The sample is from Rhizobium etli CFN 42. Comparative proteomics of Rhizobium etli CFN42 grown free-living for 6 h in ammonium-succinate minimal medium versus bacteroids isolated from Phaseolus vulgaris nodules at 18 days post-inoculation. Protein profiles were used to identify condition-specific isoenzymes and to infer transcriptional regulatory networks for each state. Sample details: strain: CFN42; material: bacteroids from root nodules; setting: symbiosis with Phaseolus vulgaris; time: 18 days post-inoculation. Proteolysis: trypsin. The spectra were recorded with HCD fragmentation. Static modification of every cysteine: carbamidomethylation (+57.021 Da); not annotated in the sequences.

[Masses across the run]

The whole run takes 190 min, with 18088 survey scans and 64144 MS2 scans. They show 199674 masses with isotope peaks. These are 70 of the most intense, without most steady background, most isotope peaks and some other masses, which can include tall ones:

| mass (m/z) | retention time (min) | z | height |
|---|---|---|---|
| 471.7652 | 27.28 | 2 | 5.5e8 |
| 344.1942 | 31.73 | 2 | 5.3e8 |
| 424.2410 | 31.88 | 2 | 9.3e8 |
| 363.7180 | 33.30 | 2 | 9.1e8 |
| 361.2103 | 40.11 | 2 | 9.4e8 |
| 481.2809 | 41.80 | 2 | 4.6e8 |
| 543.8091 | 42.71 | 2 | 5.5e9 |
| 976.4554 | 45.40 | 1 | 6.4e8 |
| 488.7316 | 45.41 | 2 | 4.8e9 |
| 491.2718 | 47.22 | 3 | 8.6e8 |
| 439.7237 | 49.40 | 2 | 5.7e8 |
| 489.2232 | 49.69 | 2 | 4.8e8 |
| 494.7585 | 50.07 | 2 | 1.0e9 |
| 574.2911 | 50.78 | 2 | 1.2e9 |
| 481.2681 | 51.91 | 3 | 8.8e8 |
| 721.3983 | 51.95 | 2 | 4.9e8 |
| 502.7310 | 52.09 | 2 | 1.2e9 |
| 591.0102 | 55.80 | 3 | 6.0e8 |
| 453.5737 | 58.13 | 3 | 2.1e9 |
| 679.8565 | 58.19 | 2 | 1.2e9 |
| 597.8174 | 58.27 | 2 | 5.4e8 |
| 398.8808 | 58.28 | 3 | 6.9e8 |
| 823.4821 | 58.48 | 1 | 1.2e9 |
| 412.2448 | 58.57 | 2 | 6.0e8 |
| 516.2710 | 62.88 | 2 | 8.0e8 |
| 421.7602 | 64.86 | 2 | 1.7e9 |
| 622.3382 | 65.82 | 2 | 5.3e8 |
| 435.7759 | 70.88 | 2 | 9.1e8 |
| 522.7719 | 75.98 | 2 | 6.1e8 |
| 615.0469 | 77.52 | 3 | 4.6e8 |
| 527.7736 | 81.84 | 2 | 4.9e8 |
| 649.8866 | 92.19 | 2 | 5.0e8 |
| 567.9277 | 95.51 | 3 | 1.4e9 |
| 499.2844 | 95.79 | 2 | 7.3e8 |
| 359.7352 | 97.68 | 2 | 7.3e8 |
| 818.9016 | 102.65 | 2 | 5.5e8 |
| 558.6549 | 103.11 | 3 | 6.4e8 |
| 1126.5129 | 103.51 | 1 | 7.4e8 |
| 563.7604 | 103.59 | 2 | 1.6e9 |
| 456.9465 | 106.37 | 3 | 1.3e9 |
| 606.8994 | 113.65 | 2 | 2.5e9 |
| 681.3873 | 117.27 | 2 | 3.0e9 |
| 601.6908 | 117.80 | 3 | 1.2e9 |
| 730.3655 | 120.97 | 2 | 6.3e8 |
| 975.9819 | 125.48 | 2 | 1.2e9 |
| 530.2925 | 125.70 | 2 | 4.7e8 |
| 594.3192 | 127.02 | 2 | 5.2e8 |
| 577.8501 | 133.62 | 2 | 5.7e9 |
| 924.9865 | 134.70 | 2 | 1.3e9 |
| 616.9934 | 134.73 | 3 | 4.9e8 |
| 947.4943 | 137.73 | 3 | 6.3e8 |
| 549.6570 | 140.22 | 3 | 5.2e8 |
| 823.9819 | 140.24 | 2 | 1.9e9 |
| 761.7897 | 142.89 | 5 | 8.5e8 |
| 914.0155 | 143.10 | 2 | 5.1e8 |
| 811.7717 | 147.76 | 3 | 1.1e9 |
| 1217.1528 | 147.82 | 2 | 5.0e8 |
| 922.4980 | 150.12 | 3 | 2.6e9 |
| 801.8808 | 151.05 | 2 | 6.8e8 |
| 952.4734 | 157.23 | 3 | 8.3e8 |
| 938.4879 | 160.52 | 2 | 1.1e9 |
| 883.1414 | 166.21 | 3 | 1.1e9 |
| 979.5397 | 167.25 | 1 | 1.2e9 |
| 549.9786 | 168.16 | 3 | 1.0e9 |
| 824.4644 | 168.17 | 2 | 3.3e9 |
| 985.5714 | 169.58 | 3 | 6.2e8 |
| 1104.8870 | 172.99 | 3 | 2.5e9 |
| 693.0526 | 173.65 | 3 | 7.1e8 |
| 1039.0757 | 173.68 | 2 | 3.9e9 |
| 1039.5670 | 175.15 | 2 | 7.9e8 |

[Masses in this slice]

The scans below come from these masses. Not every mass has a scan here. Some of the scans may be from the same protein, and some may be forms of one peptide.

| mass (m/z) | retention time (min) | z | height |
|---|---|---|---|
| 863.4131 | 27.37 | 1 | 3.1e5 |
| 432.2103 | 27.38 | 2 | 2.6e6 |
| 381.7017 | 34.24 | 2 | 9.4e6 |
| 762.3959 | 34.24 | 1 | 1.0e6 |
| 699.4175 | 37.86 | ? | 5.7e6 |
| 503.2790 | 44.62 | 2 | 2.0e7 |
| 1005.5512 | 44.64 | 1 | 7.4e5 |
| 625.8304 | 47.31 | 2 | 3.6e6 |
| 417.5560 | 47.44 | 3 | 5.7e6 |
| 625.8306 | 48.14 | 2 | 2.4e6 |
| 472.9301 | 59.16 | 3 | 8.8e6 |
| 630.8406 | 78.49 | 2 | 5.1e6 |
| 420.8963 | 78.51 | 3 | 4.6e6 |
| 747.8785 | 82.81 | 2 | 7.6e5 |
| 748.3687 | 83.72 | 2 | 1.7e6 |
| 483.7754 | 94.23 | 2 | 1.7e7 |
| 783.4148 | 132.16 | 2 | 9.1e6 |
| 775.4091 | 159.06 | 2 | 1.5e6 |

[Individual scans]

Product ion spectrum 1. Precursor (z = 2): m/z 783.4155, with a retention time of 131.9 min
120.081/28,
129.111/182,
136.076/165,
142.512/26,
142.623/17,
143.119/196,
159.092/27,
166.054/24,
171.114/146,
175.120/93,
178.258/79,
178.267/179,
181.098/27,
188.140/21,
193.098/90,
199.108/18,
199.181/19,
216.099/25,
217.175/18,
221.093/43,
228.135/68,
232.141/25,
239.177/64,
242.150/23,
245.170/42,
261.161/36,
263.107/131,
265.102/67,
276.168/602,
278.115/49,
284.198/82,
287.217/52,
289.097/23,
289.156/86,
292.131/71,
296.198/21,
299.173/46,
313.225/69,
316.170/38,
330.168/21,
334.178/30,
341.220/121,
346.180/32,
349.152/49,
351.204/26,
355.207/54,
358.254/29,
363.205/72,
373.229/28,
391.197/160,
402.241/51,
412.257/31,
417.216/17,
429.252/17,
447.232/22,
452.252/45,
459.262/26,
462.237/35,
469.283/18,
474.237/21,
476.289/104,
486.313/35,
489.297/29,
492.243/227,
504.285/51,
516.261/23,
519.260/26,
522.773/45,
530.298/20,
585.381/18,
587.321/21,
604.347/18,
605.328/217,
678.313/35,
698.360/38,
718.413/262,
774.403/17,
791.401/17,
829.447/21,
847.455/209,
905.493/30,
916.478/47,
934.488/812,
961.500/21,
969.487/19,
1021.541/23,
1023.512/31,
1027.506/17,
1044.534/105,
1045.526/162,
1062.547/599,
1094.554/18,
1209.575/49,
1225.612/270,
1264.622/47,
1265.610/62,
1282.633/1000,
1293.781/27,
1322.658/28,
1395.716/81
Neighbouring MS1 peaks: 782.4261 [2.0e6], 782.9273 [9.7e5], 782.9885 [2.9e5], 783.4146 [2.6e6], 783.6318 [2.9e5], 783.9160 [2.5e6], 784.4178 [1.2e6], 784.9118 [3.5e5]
Peptide: GLIGYQSELLTDTR (99%)
Protein: Large ribosomal subunit assembly factor BipA (typA, Q2K3C5)
Peaks accounted for:
175.120: y1
276.168: y2
391.197: y3
492.243: y4
605.328: y5
718.413: y6
847.455: y7
934.488: y8
1062.547: y9
1225.612: y10
1282.633: y11
1395.716: y12
698.360: y12^2
171.114: b2
284.198: b3
341.220: b4
504.285: b5
961.500: b9
474.237: y4-H2O
587.321: y5-H2O
829.447: y7-H2O
916.478: y8-H2O
1044.534: y9-H2O
1045.526: y9-NH3
522.773: y9-H2O^2
1264.622: y11-H2O
1265.610: y11-NH3
143.119: a2
313.225: a4
476.289: a5
774.403: prec-H2O^2
193.098: internal GY-CO
216.099: internal QS
221.093: internal GY
292.131: internal YQ
330.168: internal SEL
334.178: internal IGY
349.152: internal GYQ
462.237: internal IGYQ
136.076: Y immonium

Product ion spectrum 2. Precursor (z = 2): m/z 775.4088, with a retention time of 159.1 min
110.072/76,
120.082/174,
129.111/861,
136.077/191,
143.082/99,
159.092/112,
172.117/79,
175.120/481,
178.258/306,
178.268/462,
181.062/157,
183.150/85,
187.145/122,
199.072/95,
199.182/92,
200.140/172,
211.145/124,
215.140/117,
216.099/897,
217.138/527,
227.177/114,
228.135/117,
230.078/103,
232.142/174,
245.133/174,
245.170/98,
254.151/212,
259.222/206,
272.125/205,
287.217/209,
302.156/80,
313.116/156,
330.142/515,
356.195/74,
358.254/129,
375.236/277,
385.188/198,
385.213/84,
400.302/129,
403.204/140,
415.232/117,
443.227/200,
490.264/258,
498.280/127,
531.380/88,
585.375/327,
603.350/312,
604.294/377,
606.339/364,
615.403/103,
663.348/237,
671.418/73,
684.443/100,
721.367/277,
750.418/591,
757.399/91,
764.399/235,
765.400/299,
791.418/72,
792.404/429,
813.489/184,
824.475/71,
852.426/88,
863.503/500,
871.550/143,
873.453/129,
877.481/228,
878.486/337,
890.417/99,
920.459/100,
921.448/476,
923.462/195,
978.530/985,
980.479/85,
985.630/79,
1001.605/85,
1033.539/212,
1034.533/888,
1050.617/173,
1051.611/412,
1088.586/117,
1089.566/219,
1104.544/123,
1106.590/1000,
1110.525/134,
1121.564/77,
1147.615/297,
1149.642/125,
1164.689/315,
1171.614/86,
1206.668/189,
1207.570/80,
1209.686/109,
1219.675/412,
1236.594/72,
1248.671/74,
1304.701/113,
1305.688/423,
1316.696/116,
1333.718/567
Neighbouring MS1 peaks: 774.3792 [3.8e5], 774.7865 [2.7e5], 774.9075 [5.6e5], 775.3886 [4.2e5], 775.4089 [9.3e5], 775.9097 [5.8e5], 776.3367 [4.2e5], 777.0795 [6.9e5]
Peptide: MIGTILEAN(+0.98)NFLGR (98%)
Protein: Large ribosomal subunit assembly factor BipA (typA, Q2K3C5)
Peaks accounted for:
175.120: y1
232.142: y2
606.339: y5
721.367: y6
792.404: y7
921.448: y8
1034.533: y9
1147.615: y10
1248.671: y11
1305.688: y12
245.133: b2
302.156: b3
403.204: b4
498.280: b5-H2O
217.138: a2
120.082: F immonium

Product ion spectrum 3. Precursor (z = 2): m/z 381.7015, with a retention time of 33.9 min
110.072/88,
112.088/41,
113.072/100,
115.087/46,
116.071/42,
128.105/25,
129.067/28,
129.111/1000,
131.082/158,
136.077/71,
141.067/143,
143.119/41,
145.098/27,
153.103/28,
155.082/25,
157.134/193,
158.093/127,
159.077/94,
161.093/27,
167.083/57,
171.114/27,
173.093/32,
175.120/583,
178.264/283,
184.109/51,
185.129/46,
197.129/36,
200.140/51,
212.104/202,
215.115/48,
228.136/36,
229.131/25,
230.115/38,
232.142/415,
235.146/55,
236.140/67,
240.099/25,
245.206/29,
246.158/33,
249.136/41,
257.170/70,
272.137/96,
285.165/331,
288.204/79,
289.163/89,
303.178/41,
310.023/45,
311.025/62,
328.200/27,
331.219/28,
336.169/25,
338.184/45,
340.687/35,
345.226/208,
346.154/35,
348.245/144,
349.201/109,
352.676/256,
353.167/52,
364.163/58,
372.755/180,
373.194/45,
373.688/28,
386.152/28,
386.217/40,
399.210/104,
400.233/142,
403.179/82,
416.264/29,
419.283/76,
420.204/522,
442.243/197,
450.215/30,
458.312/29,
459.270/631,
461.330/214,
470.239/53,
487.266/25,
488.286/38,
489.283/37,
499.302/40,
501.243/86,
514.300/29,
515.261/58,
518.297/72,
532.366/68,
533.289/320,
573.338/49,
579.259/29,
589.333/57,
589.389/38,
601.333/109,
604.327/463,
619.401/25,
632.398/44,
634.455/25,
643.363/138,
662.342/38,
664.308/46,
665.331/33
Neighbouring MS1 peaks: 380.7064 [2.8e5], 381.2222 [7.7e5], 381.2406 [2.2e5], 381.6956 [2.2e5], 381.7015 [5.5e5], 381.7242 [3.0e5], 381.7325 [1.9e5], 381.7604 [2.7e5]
Peptide: GTAIMNR (95%)
Protein: Large ribosomal subunit assembly factor BipA (typA, Q2K3C5)
Peaks accounted for:
175.120: y1
289.163: y2
420.204: y3
533.289: y4
604.327: y5
159.077: b2
230.115: b3
158.093: y1-NH3
272.137: y2-NH3
403.179: y3-NH3
141.067: b2-H2O
212.104: b3-H2O
131.082: a2
112.088: R-NH3 immonium

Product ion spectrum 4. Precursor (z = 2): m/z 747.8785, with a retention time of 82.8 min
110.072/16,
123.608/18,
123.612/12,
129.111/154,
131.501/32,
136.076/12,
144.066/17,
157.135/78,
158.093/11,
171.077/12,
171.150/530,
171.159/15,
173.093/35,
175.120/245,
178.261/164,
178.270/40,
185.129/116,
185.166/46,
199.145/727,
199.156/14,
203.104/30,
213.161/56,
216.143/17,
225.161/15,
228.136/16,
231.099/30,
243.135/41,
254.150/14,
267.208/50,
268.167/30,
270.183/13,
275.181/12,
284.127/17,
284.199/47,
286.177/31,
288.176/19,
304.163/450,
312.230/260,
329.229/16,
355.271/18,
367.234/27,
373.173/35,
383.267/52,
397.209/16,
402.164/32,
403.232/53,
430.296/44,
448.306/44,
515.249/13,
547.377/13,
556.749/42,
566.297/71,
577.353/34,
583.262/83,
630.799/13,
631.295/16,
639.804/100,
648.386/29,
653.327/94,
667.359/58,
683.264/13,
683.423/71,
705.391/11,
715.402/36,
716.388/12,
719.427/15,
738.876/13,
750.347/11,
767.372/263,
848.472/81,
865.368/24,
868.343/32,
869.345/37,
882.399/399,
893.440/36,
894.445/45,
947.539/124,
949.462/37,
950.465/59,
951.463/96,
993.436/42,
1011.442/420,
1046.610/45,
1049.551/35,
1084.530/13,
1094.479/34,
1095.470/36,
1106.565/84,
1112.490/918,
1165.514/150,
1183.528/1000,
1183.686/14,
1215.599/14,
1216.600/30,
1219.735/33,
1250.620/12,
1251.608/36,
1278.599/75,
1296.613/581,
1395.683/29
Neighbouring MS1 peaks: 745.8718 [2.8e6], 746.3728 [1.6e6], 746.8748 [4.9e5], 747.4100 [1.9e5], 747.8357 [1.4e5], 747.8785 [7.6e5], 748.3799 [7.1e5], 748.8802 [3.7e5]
Peptide: VVIATEDNSYVER (99%)
Protein: Elongation factor P (efp, Q2K302)
Peaks accounted for:
175.120: y1
304.163: y2
403.232: y3
566.297: y4
653.327: y5
767.372: y6
882.399: y7
1011.442: y8
1112.490: y9
556.749: y9^2
1183.528: y10
1296.613: y11
1395.683: y12
199.145: b2
312.230: b3
383.267: b4
158.093: y1-NH3
750.347: y6-NH3
865.368: y7-NH3
993.436: y8-H2O
1094.479: y9-H2O
1095.470: y9-NH3
1165.514: y10-H2O
583.262: y10-H2O^2
1278.599: y11-H2O
639.804: y11-H2O^2
171.150: a2
355.271: a4
738.876: prec-H2O^2
157.135: internal IA-CO
173.093: internal AT
185.129: internal IA
185.166: internal VI-CO
203.104: internal TE-CO
213.161: internal VI
231.099: internal TE
268.167: internal IAT-H2O
284.199: internal VIA
286.177: internal IAT
136.076: Y immonium

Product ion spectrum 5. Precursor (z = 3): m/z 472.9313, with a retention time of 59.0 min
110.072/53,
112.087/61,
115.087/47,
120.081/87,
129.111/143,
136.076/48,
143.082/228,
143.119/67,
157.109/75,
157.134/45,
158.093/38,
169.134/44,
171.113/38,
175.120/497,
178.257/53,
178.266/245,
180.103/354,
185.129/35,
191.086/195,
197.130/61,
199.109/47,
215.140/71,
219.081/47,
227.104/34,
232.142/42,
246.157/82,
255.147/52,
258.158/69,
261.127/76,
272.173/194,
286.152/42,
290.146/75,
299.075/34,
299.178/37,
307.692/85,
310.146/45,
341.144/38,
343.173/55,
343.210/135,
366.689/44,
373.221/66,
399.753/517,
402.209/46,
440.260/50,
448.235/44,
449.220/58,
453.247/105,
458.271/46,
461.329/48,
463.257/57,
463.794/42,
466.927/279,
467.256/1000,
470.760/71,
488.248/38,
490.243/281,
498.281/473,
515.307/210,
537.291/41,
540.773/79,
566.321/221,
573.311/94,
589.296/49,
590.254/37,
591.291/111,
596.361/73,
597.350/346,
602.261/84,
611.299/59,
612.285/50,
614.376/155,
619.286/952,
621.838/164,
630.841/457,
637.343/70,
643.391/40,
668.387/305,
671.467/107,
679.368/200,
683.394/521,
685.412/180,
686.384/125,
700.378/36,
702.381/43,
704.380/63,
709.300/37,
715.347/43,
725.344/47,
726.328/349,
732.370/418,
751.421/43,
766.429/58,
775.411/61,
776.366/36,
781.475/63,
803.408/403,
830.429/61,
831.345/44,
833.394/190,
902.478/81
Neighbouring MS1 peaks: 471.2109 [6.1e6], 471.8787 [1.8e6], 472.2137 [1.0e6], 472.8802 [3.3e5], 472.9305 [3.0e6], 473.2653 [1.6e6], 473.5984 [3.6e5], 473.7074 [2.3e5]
Peptide: REGFELAVSRPR (99%)
Protein: Large ribosomal subunit assembly factor BipA (typA, Q2K3C5)
Peaks accounted for:
175.120: y1
272.173: y2
515.307: y4
258.158: y4^2
614.376: y5
307.692: y5^2
685.412: y6
343.210: y6^2
399.753: y7^2
566.321: y10^2
630.841: y11^2
286.152: b2
343.173: b3
490.243: b4
619.286: b5
310.146: b5^2
732.370: b6
366.689: b6^2
803.408: b7
402.209: b7^2
902.478: b8
573.311: b10^2
621.838: b11^2
157.109: y1-H2O
158.093: y1-NH3
255.147: y2-NH3
498.281: y4-NH3
596.361: y5-H2O
597.350: y5-NH3
299.178: y5-NH3^2
668.387: y6-NH3
781.475: y7-NH3
602.261: b5-NH3
715.347: b6-NH3
591.291: a5
704.380: a6
775.411: a7
466.927: prec-H2O^3
467.256: prec-NH3^3
143.119: internal AV-CO
157.134: internal LA-CO
171.113: internal AV
185.129: internal LA
440.260: internal VSRP
112.087: R-NH3 immonium
120.081: F immonium

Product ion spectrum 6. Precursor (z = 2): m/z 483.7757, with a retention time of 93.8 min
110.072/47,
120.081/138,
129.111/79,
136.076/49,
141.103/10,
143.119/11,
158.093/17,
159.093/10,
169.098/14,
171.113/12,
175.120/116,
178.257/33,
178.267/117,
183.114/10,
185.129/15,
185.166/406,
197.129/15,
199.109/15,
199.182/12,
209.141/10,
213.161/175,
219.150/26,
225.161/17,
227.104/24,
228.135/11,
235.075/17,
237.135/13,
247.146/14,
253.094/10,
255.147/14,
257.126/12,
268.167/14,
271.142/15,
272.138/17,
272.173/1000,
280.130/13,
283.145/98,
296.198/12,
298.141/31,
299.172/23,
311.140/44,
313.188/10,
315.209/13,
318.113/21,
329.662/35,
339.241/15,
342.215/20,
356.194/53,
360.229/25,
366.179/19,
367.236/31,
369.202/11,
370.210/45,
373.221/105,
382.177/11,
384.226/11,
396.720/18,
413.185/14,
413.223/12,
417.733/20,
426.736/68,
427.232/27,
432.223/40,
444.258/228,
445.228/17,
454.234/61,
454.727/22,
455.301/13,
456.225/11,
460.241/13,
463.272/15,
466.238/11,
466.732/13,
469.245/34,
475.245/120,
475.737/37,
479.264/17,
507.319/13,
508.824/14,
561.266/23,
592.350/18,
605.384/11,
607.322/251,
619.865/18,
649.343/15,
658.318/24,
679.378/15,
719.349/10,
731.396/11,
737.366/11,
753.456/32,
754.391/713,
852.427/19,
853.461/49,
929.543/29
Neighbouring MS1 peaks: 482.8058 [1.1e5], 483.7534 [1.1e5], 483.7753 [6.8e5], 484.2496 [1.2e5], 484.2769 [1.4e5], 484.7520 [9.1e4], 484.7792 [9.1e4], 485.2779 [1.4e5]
Peptide: LVFYAPTR (95%)
Protein: Large ribosomal subunit assembly factor BipA (typA, Q2K3C5)
Peaks accounted for:
175.120: y1
373.221: y3
444.258: y4
607.322: y5
754.391: y6
853.461: y7
427.232: y7^2
213.161: b2
360.229: b3
158.093: y1-NH3
356.194: y3-NH3
737.366: y6-NH3
342.215: b3-H2O
185.166: a2
141.103: internal AP-CO
169.098: internal AP
171.113: internal PT-CO
199.109: internal PT
219.150: internal VF-CO
247.146: internal VF
283.145: internal FY-CO
311.140: internal FY
382.177: internal FYA
120.081: F immonium
136.076: Y immonium

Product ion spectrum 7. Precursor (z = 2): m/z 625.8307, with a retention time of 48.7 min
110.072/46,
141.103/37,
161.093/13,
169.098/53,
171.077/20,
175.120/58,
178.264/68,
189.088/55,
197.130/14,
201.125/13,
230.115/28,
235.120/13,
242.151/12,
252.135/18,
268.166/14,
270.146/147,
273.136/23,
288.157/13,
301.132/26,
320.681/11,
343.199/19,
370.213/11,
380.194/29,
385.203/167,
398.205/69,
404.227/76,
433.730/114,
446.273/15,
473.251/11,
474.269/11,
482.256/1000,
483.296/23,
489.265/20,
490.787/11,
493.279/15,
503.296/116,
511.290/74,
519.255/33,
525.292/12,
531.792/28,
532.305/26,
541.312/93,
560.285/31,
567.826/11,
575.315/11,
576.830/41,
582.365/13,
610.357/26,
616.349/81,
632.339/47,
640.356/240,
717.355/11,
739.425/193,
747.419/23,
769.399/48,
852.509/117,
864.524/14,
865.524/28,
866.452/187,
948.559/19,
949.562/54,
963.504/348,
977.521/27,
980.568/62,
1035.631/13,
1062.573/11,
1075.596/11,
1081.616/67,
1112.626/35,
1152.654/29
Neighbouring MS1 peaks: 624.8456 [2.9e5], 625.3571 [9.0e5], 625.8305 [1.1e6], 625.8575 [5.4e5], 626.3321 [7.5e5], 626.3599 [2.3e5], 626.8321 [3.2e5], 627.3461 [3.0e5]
Peptide: TSVPPHIDAGTR (99%)
Protein: Elongation factor P (efp, Q2K302)
Peaks accounted for:
175.120: y1
404.227: y4
519.255: y5
632.339: y6
769.399: y7
866.452: y8
433.730: y8^2
963.504: y9
1062.573: y10
531.792: y10^2
189.088: b2
288.157: b3
473.251: y9-H2O^2
171.077: b2-H2O
270.146: b3-H2O
161.093: a2
197.130: internal VP
230.115: internal AGT
235.120: internal PH
560.285: internal PPHID
110.072: H immonium

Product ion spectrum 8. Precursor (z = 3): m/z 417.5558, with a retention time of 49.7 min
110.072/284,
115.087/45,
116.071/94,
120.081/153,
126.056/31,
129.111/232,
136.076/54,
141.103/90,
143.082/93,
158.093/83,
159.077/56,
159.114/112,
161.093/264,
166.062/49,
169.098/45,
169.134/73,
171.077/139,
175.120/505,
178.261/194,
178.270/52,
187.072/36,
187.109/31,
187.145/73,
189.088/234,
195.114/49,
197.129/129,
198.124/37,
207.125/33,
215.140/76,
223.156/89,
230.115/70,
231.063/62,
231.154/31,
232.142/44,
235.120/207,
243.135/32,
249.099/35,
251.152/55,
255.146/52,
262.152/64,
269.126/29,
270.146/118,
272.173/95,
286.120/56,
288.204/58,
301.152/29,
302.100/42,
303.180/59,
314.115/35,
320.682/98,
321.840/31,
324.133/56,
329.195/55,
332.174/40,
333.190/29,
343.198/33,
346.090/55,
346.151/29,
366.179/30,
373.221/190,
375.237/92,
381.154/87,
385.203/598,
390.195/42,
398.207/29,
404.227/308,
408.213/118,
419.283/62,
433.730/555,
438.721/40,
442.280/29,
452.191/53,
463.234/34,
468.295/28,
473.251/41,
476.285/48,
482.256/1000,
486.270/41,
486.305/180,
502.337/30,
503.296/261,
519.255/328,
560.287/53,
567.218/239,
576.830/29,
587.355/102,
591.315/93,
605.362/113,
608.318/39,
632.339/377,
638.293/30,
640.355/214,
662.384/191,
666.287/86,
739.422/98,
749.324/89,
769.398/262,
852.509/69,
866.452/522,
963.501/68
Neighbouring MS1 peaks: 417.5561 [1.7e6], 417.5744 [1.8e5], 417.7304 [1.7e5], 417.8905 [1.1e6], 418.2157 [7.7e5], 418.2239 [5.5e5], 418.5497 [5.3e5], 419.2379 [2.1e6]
The same neutral mass as scan 7, at another charge. Recurring here: scan 7's y1, y4, y5, y6, y7, y8, y8^2 and y9.
Peptide: TSVPPHIDAGTR (99%)
Protein: Elongation factor P (efp, Q2K302)
Peaks accounted for:
175.120: y1
333.190: y3
404.227: y4
519.255: y5
632.339: y6
769.398: y7
866.452: y8
433.730: y8^2
963.501: y9
321.840: y9^3
189.088: b2
158.093: y1-NH3
473.251: y9-H2O^2
171.077: b2-H2O
270.146: b3-H2O
161.093: a2
159.077: internal GT
159.114: internal SV-CO
169.098: internal SV-H2O
169.134: internal VP-CO
187.072: internal DA
187.109: internal SV
195.114: internal PP
197.129: internal VP
207.125: internal PH-CO
223.156: internal HI-CO
230.115: internal AGT
235.120: internal PH
251.152: internal HI
332.174: internal PPH
366.179: internal HID
463.234: internal PHID
560.287: internal PPHID
110.072: H immonium

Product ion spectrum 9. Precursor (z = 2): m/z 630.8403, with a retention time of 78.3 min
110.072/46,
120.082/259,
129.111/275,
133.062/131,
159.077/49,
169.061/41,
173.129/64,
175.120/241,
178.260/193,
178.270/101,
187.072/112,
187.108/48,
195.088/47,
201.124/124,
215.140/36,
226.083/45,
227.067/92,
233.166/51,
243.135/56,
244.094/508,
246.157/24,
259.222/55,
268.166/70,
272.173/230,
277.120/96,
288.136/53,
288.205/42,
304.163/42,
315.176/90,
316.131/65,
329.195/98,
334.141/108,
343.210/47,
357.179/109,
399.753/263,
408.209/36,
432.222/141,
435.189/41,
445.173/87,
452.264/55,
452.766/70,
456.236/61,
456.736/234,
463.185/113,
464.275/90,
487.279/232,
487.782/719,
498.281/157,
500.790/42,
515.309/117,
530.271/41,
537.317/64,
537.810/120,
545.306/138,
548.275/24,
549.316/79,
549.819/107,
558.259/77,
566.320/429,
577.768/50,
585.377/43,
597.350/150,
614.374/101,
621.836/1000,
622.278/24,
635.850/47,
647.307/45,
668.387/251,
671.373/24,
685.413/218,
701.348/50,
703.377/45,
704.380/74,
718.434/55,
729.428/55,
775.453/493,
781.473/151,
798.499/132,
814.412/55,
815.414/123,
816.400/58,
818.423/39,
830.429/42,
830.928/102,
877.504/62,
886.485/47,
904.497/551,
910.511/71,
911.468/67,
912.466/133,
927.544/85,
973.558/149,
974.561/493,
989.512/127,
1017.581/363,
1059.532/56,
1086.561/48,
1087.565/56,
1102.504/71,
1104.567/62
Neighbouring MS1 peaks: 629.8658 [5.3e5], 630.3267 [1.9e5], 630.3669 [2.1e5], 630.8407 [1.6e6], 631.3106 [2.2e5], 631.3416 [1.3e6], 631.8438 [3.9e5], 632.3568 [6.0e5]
Against scan 5, this peptide measures about 156.11 Da lighter. The peaks in common include scan 5's y1, y2, y4, y5, y6, y6^2, y7^2 and y10^2. Moved by the same mass: that scan's b3 to 187.072 (b2 here), b4 to 334.141 (b3 here), b5 to 463.185 (b4 here), b7 to 647.307 (b6 here).
Peptide: EGFELAVSRPR (99%)
Protein: Large ribosomal subunit assembly factor BipA (typA, Q2K3C5)
Peaks accounted for:
175.120: y1
272.173: y2
515.309: y4
614.374: y5
685.413: y6
343.210: y6^2
798.499: y7
399.753: y7^2
927.544: y8
464.275: y8^2
537.810: y9^2
566.320: y10^2
187.072: b2
334.141: b3
463.185: b4
647.307: b6
989.512: b9
1086.561: b10
498.281: y4-NH3
597.350: y5-NH3
668.387: y6-NH3
781.473: y7-NH3
910.511: y8-NH3
169.061: b2-H2O
316.131: b3-H2O
445.173: b4-H2O
558.259: b5-H2O
159.077: a2
435.189: a4
621.836: prec-H2O^2
120.082: F immonium
1087.565: b10+i

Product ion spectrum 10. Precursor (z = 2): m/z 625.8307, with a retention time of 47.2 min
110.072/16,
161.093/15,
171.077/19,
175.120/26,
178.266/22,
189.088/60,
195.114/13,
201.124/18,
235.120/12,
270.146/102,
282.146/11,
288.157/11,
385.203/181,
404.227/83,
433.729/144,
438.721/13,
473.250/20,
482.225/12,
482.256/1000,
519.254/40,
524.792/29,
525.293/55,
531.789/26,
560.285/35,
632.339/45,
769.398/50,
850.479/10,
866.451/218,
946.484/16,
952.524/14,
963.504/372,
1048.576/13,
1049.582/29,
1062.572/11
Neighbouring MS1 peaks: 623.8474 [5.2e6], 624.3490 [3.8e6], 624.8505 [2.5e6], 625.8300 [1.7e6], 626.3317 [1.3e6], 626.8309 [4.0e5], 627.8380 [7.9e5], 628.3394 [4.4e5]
Same precursor as scan 7, but 2 min earlier. The peaks in common include scan 7's y5, y6, y7, y8, y8^2, y9, y10 and y10^2.
Peptide: TSVPPHIDAGTR (99%)
Protein: Elongation factor P (efp, Q2K302)
Peaks accounted for:
175.120: y1
404.227: y4
519.254: y5
632.339: y6
769.398: y7
866.451: y8
433.729: y8^2
963.504: y9
1062.572: y10
531.789: y10^2
189.088: b2
288.157: b3
946.484: y9-NH3
473.250: y9-H2O^2
171.077: b2-H2O
270.146: b3-H2O
161.093: a2
195.114: internal PP
235.120: internal PH
560.285: internal PPHID
110.072: H immonium

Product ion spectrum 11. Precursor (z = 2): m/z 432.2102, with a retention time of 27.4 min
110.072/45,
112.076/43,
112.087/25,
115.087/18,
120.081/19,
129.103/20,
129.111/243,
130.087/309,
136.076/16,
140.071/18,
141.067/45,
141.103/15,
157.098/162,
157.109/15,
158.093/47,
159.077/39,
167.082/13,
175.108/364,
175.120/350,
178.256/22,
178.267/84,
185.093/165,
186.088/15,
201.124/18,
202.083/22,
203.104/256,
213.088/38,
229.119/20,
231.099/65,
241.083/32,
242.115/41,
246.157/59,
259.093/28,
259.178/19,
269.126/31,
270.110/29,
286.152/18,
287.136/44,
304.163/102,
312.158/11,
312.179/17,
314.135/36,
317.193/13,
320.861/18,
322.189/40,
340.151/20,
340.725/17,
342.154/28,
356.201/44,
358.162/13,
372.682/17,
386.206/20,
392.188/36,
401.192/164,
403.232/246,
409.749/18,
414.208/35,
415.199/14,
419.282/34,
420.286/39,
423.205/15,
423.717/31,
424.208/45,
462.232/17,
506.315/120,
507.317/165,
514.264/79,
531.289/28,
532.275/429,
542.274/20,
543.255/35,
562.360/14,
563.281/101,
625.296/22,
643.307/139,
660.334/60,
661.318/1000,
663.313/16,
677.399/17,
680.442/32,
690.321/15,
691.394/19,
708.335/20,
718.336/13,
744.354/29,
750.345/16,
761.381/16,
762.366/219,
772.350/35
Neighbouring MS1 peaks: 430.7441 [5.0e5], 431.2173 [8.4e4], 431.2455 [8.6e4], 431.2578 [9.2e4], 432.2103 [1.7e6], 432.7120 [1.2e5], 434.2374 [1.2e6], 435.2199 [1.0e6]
Peptide: TTEQ(+0.98)VER (99%)
Protein: Elongation factor P (efp, Q2K302)
Peaks accounted for:
175.120: y1
304.163: y2
403.232: y3
532.275: y4
661.318: y5
762.366: y6
203.104: b2
157.109: y1-H2O
158.093: y1-NH3
286.152: y2-H2O
287.136: y2-NH3
386.206: y3-NH3
514.264: y4-H2O
643.307: y5-H2O
744.354: y6-H2O
372.682: y6-H2O^2
185.093: b2-H2O
314.135: b3-H2O
175.108: a2
423.205: prec-H2O^2
201.124: internal Q(+0.98)V-CO
213.088: internal TE-H2O
229.119: internal Q(+0.98)V
231.099: internal TE
241.083: internal EQ(+0.98)-H2O
259.093: internal EQ(+0.98)
340.151: internal EQ(+0.98)V-H2O
358.162: internal EQ(+0.98)V
112.087: R-NH3 immonium

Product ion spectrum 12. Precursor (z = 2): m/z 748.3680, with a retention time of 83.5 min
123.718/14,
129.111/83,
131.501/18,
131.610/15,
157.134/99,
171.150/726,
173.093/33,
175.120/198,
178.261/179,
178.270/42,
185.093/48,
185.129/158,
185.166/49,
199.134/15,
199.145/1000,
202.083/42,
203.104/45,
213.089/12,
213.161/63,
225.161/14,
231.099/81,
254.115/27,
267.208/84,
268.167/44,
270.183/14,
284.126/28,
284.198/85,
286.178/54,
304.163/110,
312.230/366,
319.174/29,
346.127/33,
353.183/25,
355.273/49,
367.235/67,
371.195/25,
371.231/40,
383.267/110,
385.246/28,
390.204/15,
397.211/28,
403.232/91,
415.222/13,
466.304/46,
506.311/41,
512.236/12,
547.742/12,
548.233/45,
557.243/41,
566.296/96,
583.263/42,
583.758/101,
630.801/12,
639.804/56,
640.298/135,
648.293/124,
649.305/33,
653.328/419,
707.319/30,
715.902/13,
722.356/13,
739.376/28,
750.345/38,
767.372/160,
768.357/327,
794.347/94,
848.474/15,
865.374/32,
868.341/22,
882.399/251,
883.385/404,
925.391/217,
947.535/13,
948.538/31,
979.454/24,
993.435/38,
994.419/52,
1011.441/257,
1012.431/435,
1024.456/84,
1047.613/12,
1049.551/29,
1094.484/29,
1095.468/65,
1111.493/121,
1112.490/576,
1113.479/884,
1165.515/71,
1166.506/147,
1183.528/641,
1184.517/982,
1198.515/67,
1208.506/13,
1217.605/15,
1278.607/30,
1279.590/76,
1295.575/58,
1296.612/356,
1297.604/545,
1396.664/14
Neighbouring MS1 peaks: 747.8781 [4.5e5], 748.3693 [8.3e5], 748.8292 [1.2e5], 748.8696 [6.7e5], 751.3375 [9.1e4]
Compared with scan 4, this peptide measures about 0.98 Da heavier. Recurring here: that scan's b2, b3, b4, y1, y2, y3, y4 and y5. Shifted by that mass, divided by the ion's charge: that scan's y6 to 768.357, y7 to 883.385, y8 to 1012.431, y9 to 1113.479, y9^2 to 557.243.
Peptide: VVIATEDN(+0.98)SYVER (90%) / VVIATEDNSYVER at M+1 (10%)
Protein: Elongation factor P (efp, Q2K302)
Fragments explained for the first candidate:
175.120: y1
304.163: y2
403.232: y3
566.296: y4
653.328: y5
768.357: y6
883.385: y7
1012.431: y8
1113.479: y9
557.243: y9^2
1184.517: y10
1297.604: y11
649.305: y11^2
1396.664: y12
199.145: b2
312.230: b3
383.267: b4
750.345: y6-H2O
865.374: y7-H2O
994.419: y8-H2O
1095.468: y9-H2O
548.233: y9-H2O^2
1166.506: y10-H2O
583.758: y10-H2O^2
1279.590: y11-H2O
640.298: y11-H2O^2
466.304: b5-H2O
171.150: a2
355.273: a4
157.134: internal IA-CO
173.093: internal AT
185.129: internal IA
185.166: internal VI-CO
203.104: internal TE-CO
213.089: internal TE-H2O
213.161: internal VI
231.099: internal TE
268.167: internal IAT-H2O
284.198: internal VIA
286.178: internal IAT
346.127: internal TED
385.246: internal VIAT
415.222: internal IATE

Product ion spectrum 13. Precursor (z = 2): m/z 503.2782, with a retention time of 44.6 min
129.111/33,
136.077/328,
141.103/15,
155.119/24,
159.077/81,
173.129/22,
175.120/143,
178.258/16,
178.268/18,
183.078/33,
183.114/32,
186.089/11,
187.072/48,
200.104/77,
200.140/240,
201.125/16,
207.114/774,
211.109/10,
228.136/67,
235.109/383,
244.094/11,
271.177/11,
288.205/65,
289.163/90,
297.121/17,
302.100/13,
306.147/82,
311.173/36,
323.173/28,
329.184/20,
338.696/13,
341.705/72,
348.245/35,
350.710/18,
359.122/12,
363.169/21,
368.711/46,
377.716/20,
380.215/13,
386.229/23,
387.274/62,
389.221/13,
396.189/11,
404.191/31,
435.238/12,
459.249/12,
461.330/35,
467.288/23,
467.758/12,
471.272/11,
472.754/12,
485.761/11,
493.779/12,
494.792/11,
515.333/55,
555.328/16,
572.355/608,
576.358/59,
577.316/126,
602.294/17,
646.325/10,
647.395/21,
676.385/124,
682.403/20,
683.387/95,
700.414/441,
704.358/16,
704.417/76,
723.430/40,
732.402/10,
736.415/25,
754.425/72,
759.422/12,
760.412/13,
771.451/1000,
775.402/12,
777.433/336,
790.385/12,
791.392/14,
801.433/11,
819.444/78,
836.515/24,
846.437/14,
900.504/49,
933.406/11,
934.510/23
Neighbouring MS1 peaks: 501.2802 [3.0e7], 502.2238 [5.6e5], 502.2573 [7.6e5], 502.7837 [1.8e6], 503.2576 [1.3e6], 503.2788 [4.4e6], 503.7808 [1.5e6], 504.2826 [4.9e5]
Peptide: AYAQGQVIR (99%)
Protein: Phosphoribosylformylglycinamidine synthase subunit PurQ (purQ, Q2K7X5)
Peaks accounted for:
175.120: y1
288.205: y2
387.274: y3
515.333: y4
572.355: y5
700.414: y6
350.710: y6^2
771.451: y7
386.229: y7^2
934.510: y8
467.758: y8^2
235.109: b2
306.147: b3
271.177: y2-NH3
555.328: y5-NH3
683.387: y6-NH3
754.425: y7-NH3
377.716: y7-NH3^2
459.249: y8-NH3^2
207.114: a2
186.089: internal QG
200.104: internal AQ
200.140: internal QV-CO
228.136: internal QV
363.169: internal YAQ
136.077: Y immonium

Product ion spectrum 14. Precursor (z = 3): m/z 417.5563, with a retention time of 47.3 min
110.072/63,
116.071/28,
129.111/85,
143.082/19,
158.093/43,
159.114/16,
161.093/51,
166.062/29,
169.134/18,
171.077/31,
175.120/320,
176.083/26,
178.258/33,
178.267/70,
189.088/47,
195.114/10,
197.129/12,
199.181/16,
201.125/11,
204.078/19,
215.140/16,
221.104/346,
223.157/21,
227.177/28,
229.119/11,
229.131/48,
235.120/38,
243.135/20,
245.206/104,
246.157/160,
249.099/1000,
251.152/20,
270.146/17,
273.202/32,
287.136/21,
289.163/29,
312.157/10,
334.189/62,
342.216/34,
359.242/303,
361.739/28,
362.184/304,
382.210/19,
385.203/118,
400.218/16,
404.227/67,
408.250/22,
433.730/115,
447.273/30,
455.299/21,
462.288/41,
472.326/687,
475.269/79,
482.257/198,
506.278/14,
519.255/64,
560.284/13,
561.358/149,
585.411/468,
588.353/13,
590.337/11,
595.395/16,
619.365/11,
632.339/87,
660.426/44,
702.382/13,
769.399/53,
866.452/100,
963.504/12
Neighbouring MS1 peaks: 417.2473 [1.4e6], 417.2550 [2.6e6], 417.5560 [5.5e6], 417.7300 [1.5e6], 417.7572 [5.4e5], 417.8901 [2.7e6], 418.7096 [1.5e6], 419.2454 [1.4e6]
Same neutral mass as scan 7, in a different charge state. Shared peaks include scan 7's y1, y4, y5, y6, y7, y8, y8^2 and y9.
Peptide: TSVPPHIDAGTR (99%)
Protein: Elongation factor P (efp, Q2K302)
Peaks accounted for:
175.120: y1
404.227: y4
519.255: y5
632.339: y6
769.399: y7
866.452: y8
433.730: y8^2
963.504: y9
189.088: b2
158.093: y1-NH3
171.077: b2-H2O
270.146: b3-H2O
161.093: a2
560.284: internal PPHID
110.072: H immonium

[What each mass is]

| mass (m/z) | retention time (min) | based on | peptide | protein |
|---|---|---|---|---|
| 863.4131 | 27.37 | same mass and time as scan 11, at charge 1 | TTEQ(+0.98)VER | efp |
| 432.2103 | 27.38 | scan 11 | TTEQ(+0.98)VER | efp |
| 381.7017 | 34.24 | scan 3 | GTAIMNR | typA |
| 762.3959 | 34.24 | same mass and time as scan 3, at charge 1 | GTAIMNR | typA |
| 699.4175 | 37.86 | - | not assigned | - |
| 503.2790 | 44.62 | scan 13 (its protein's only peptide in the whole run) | AYAQGQVIR | purQ (rests on one peptide) |
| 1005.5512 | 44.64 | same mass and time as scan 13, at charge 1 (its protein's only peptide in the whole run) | AYAQGQVIR | purQ (rests on one peptide) |
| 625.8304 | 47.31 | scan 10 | TSVPPHIDAGTR | efp |
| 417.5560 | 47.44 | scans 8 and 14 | TSVPPHIDAGTR | efp |
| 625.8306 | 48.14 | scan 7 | TSVPPHIDAGTR | efp |
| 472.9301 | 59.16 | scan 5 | REGFELAVSRPR | typA |
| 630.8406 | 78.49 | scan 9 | EGFELAVSRPR | typA |
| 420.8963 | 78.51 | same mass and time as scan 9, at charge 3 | EGFELAVSRPR | typA |
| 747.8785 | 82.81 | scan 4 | VVIATEDNSYVER | efp |
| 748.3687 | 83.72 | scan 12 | VVIATEDN(+0.98)SYVER | efp |
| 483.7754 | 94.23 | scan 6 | LVFYAPTR | typA |
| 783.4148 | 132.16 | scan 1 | GLIGYQSELLTDTR | typA |
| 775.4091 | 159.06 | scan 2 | MIGTILEAN(+0.98)NFLGR | typA |

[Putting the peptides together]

- Scans 1, 2, 3, 5, 6 and 9: 6 peptides of Large ribosomal subunit assembly factor BipA (typA, Q2K3C5). These scans cover residues 205-218, 374-385 and 439-467 of its 606 residues.
- Scans 4, 7, 8, 10, 11, 12 and 14: 3 peptides of Elongation factor P (efp, Q2K302). These scans cover residues 58-64 and 162-186 of its 189 residues.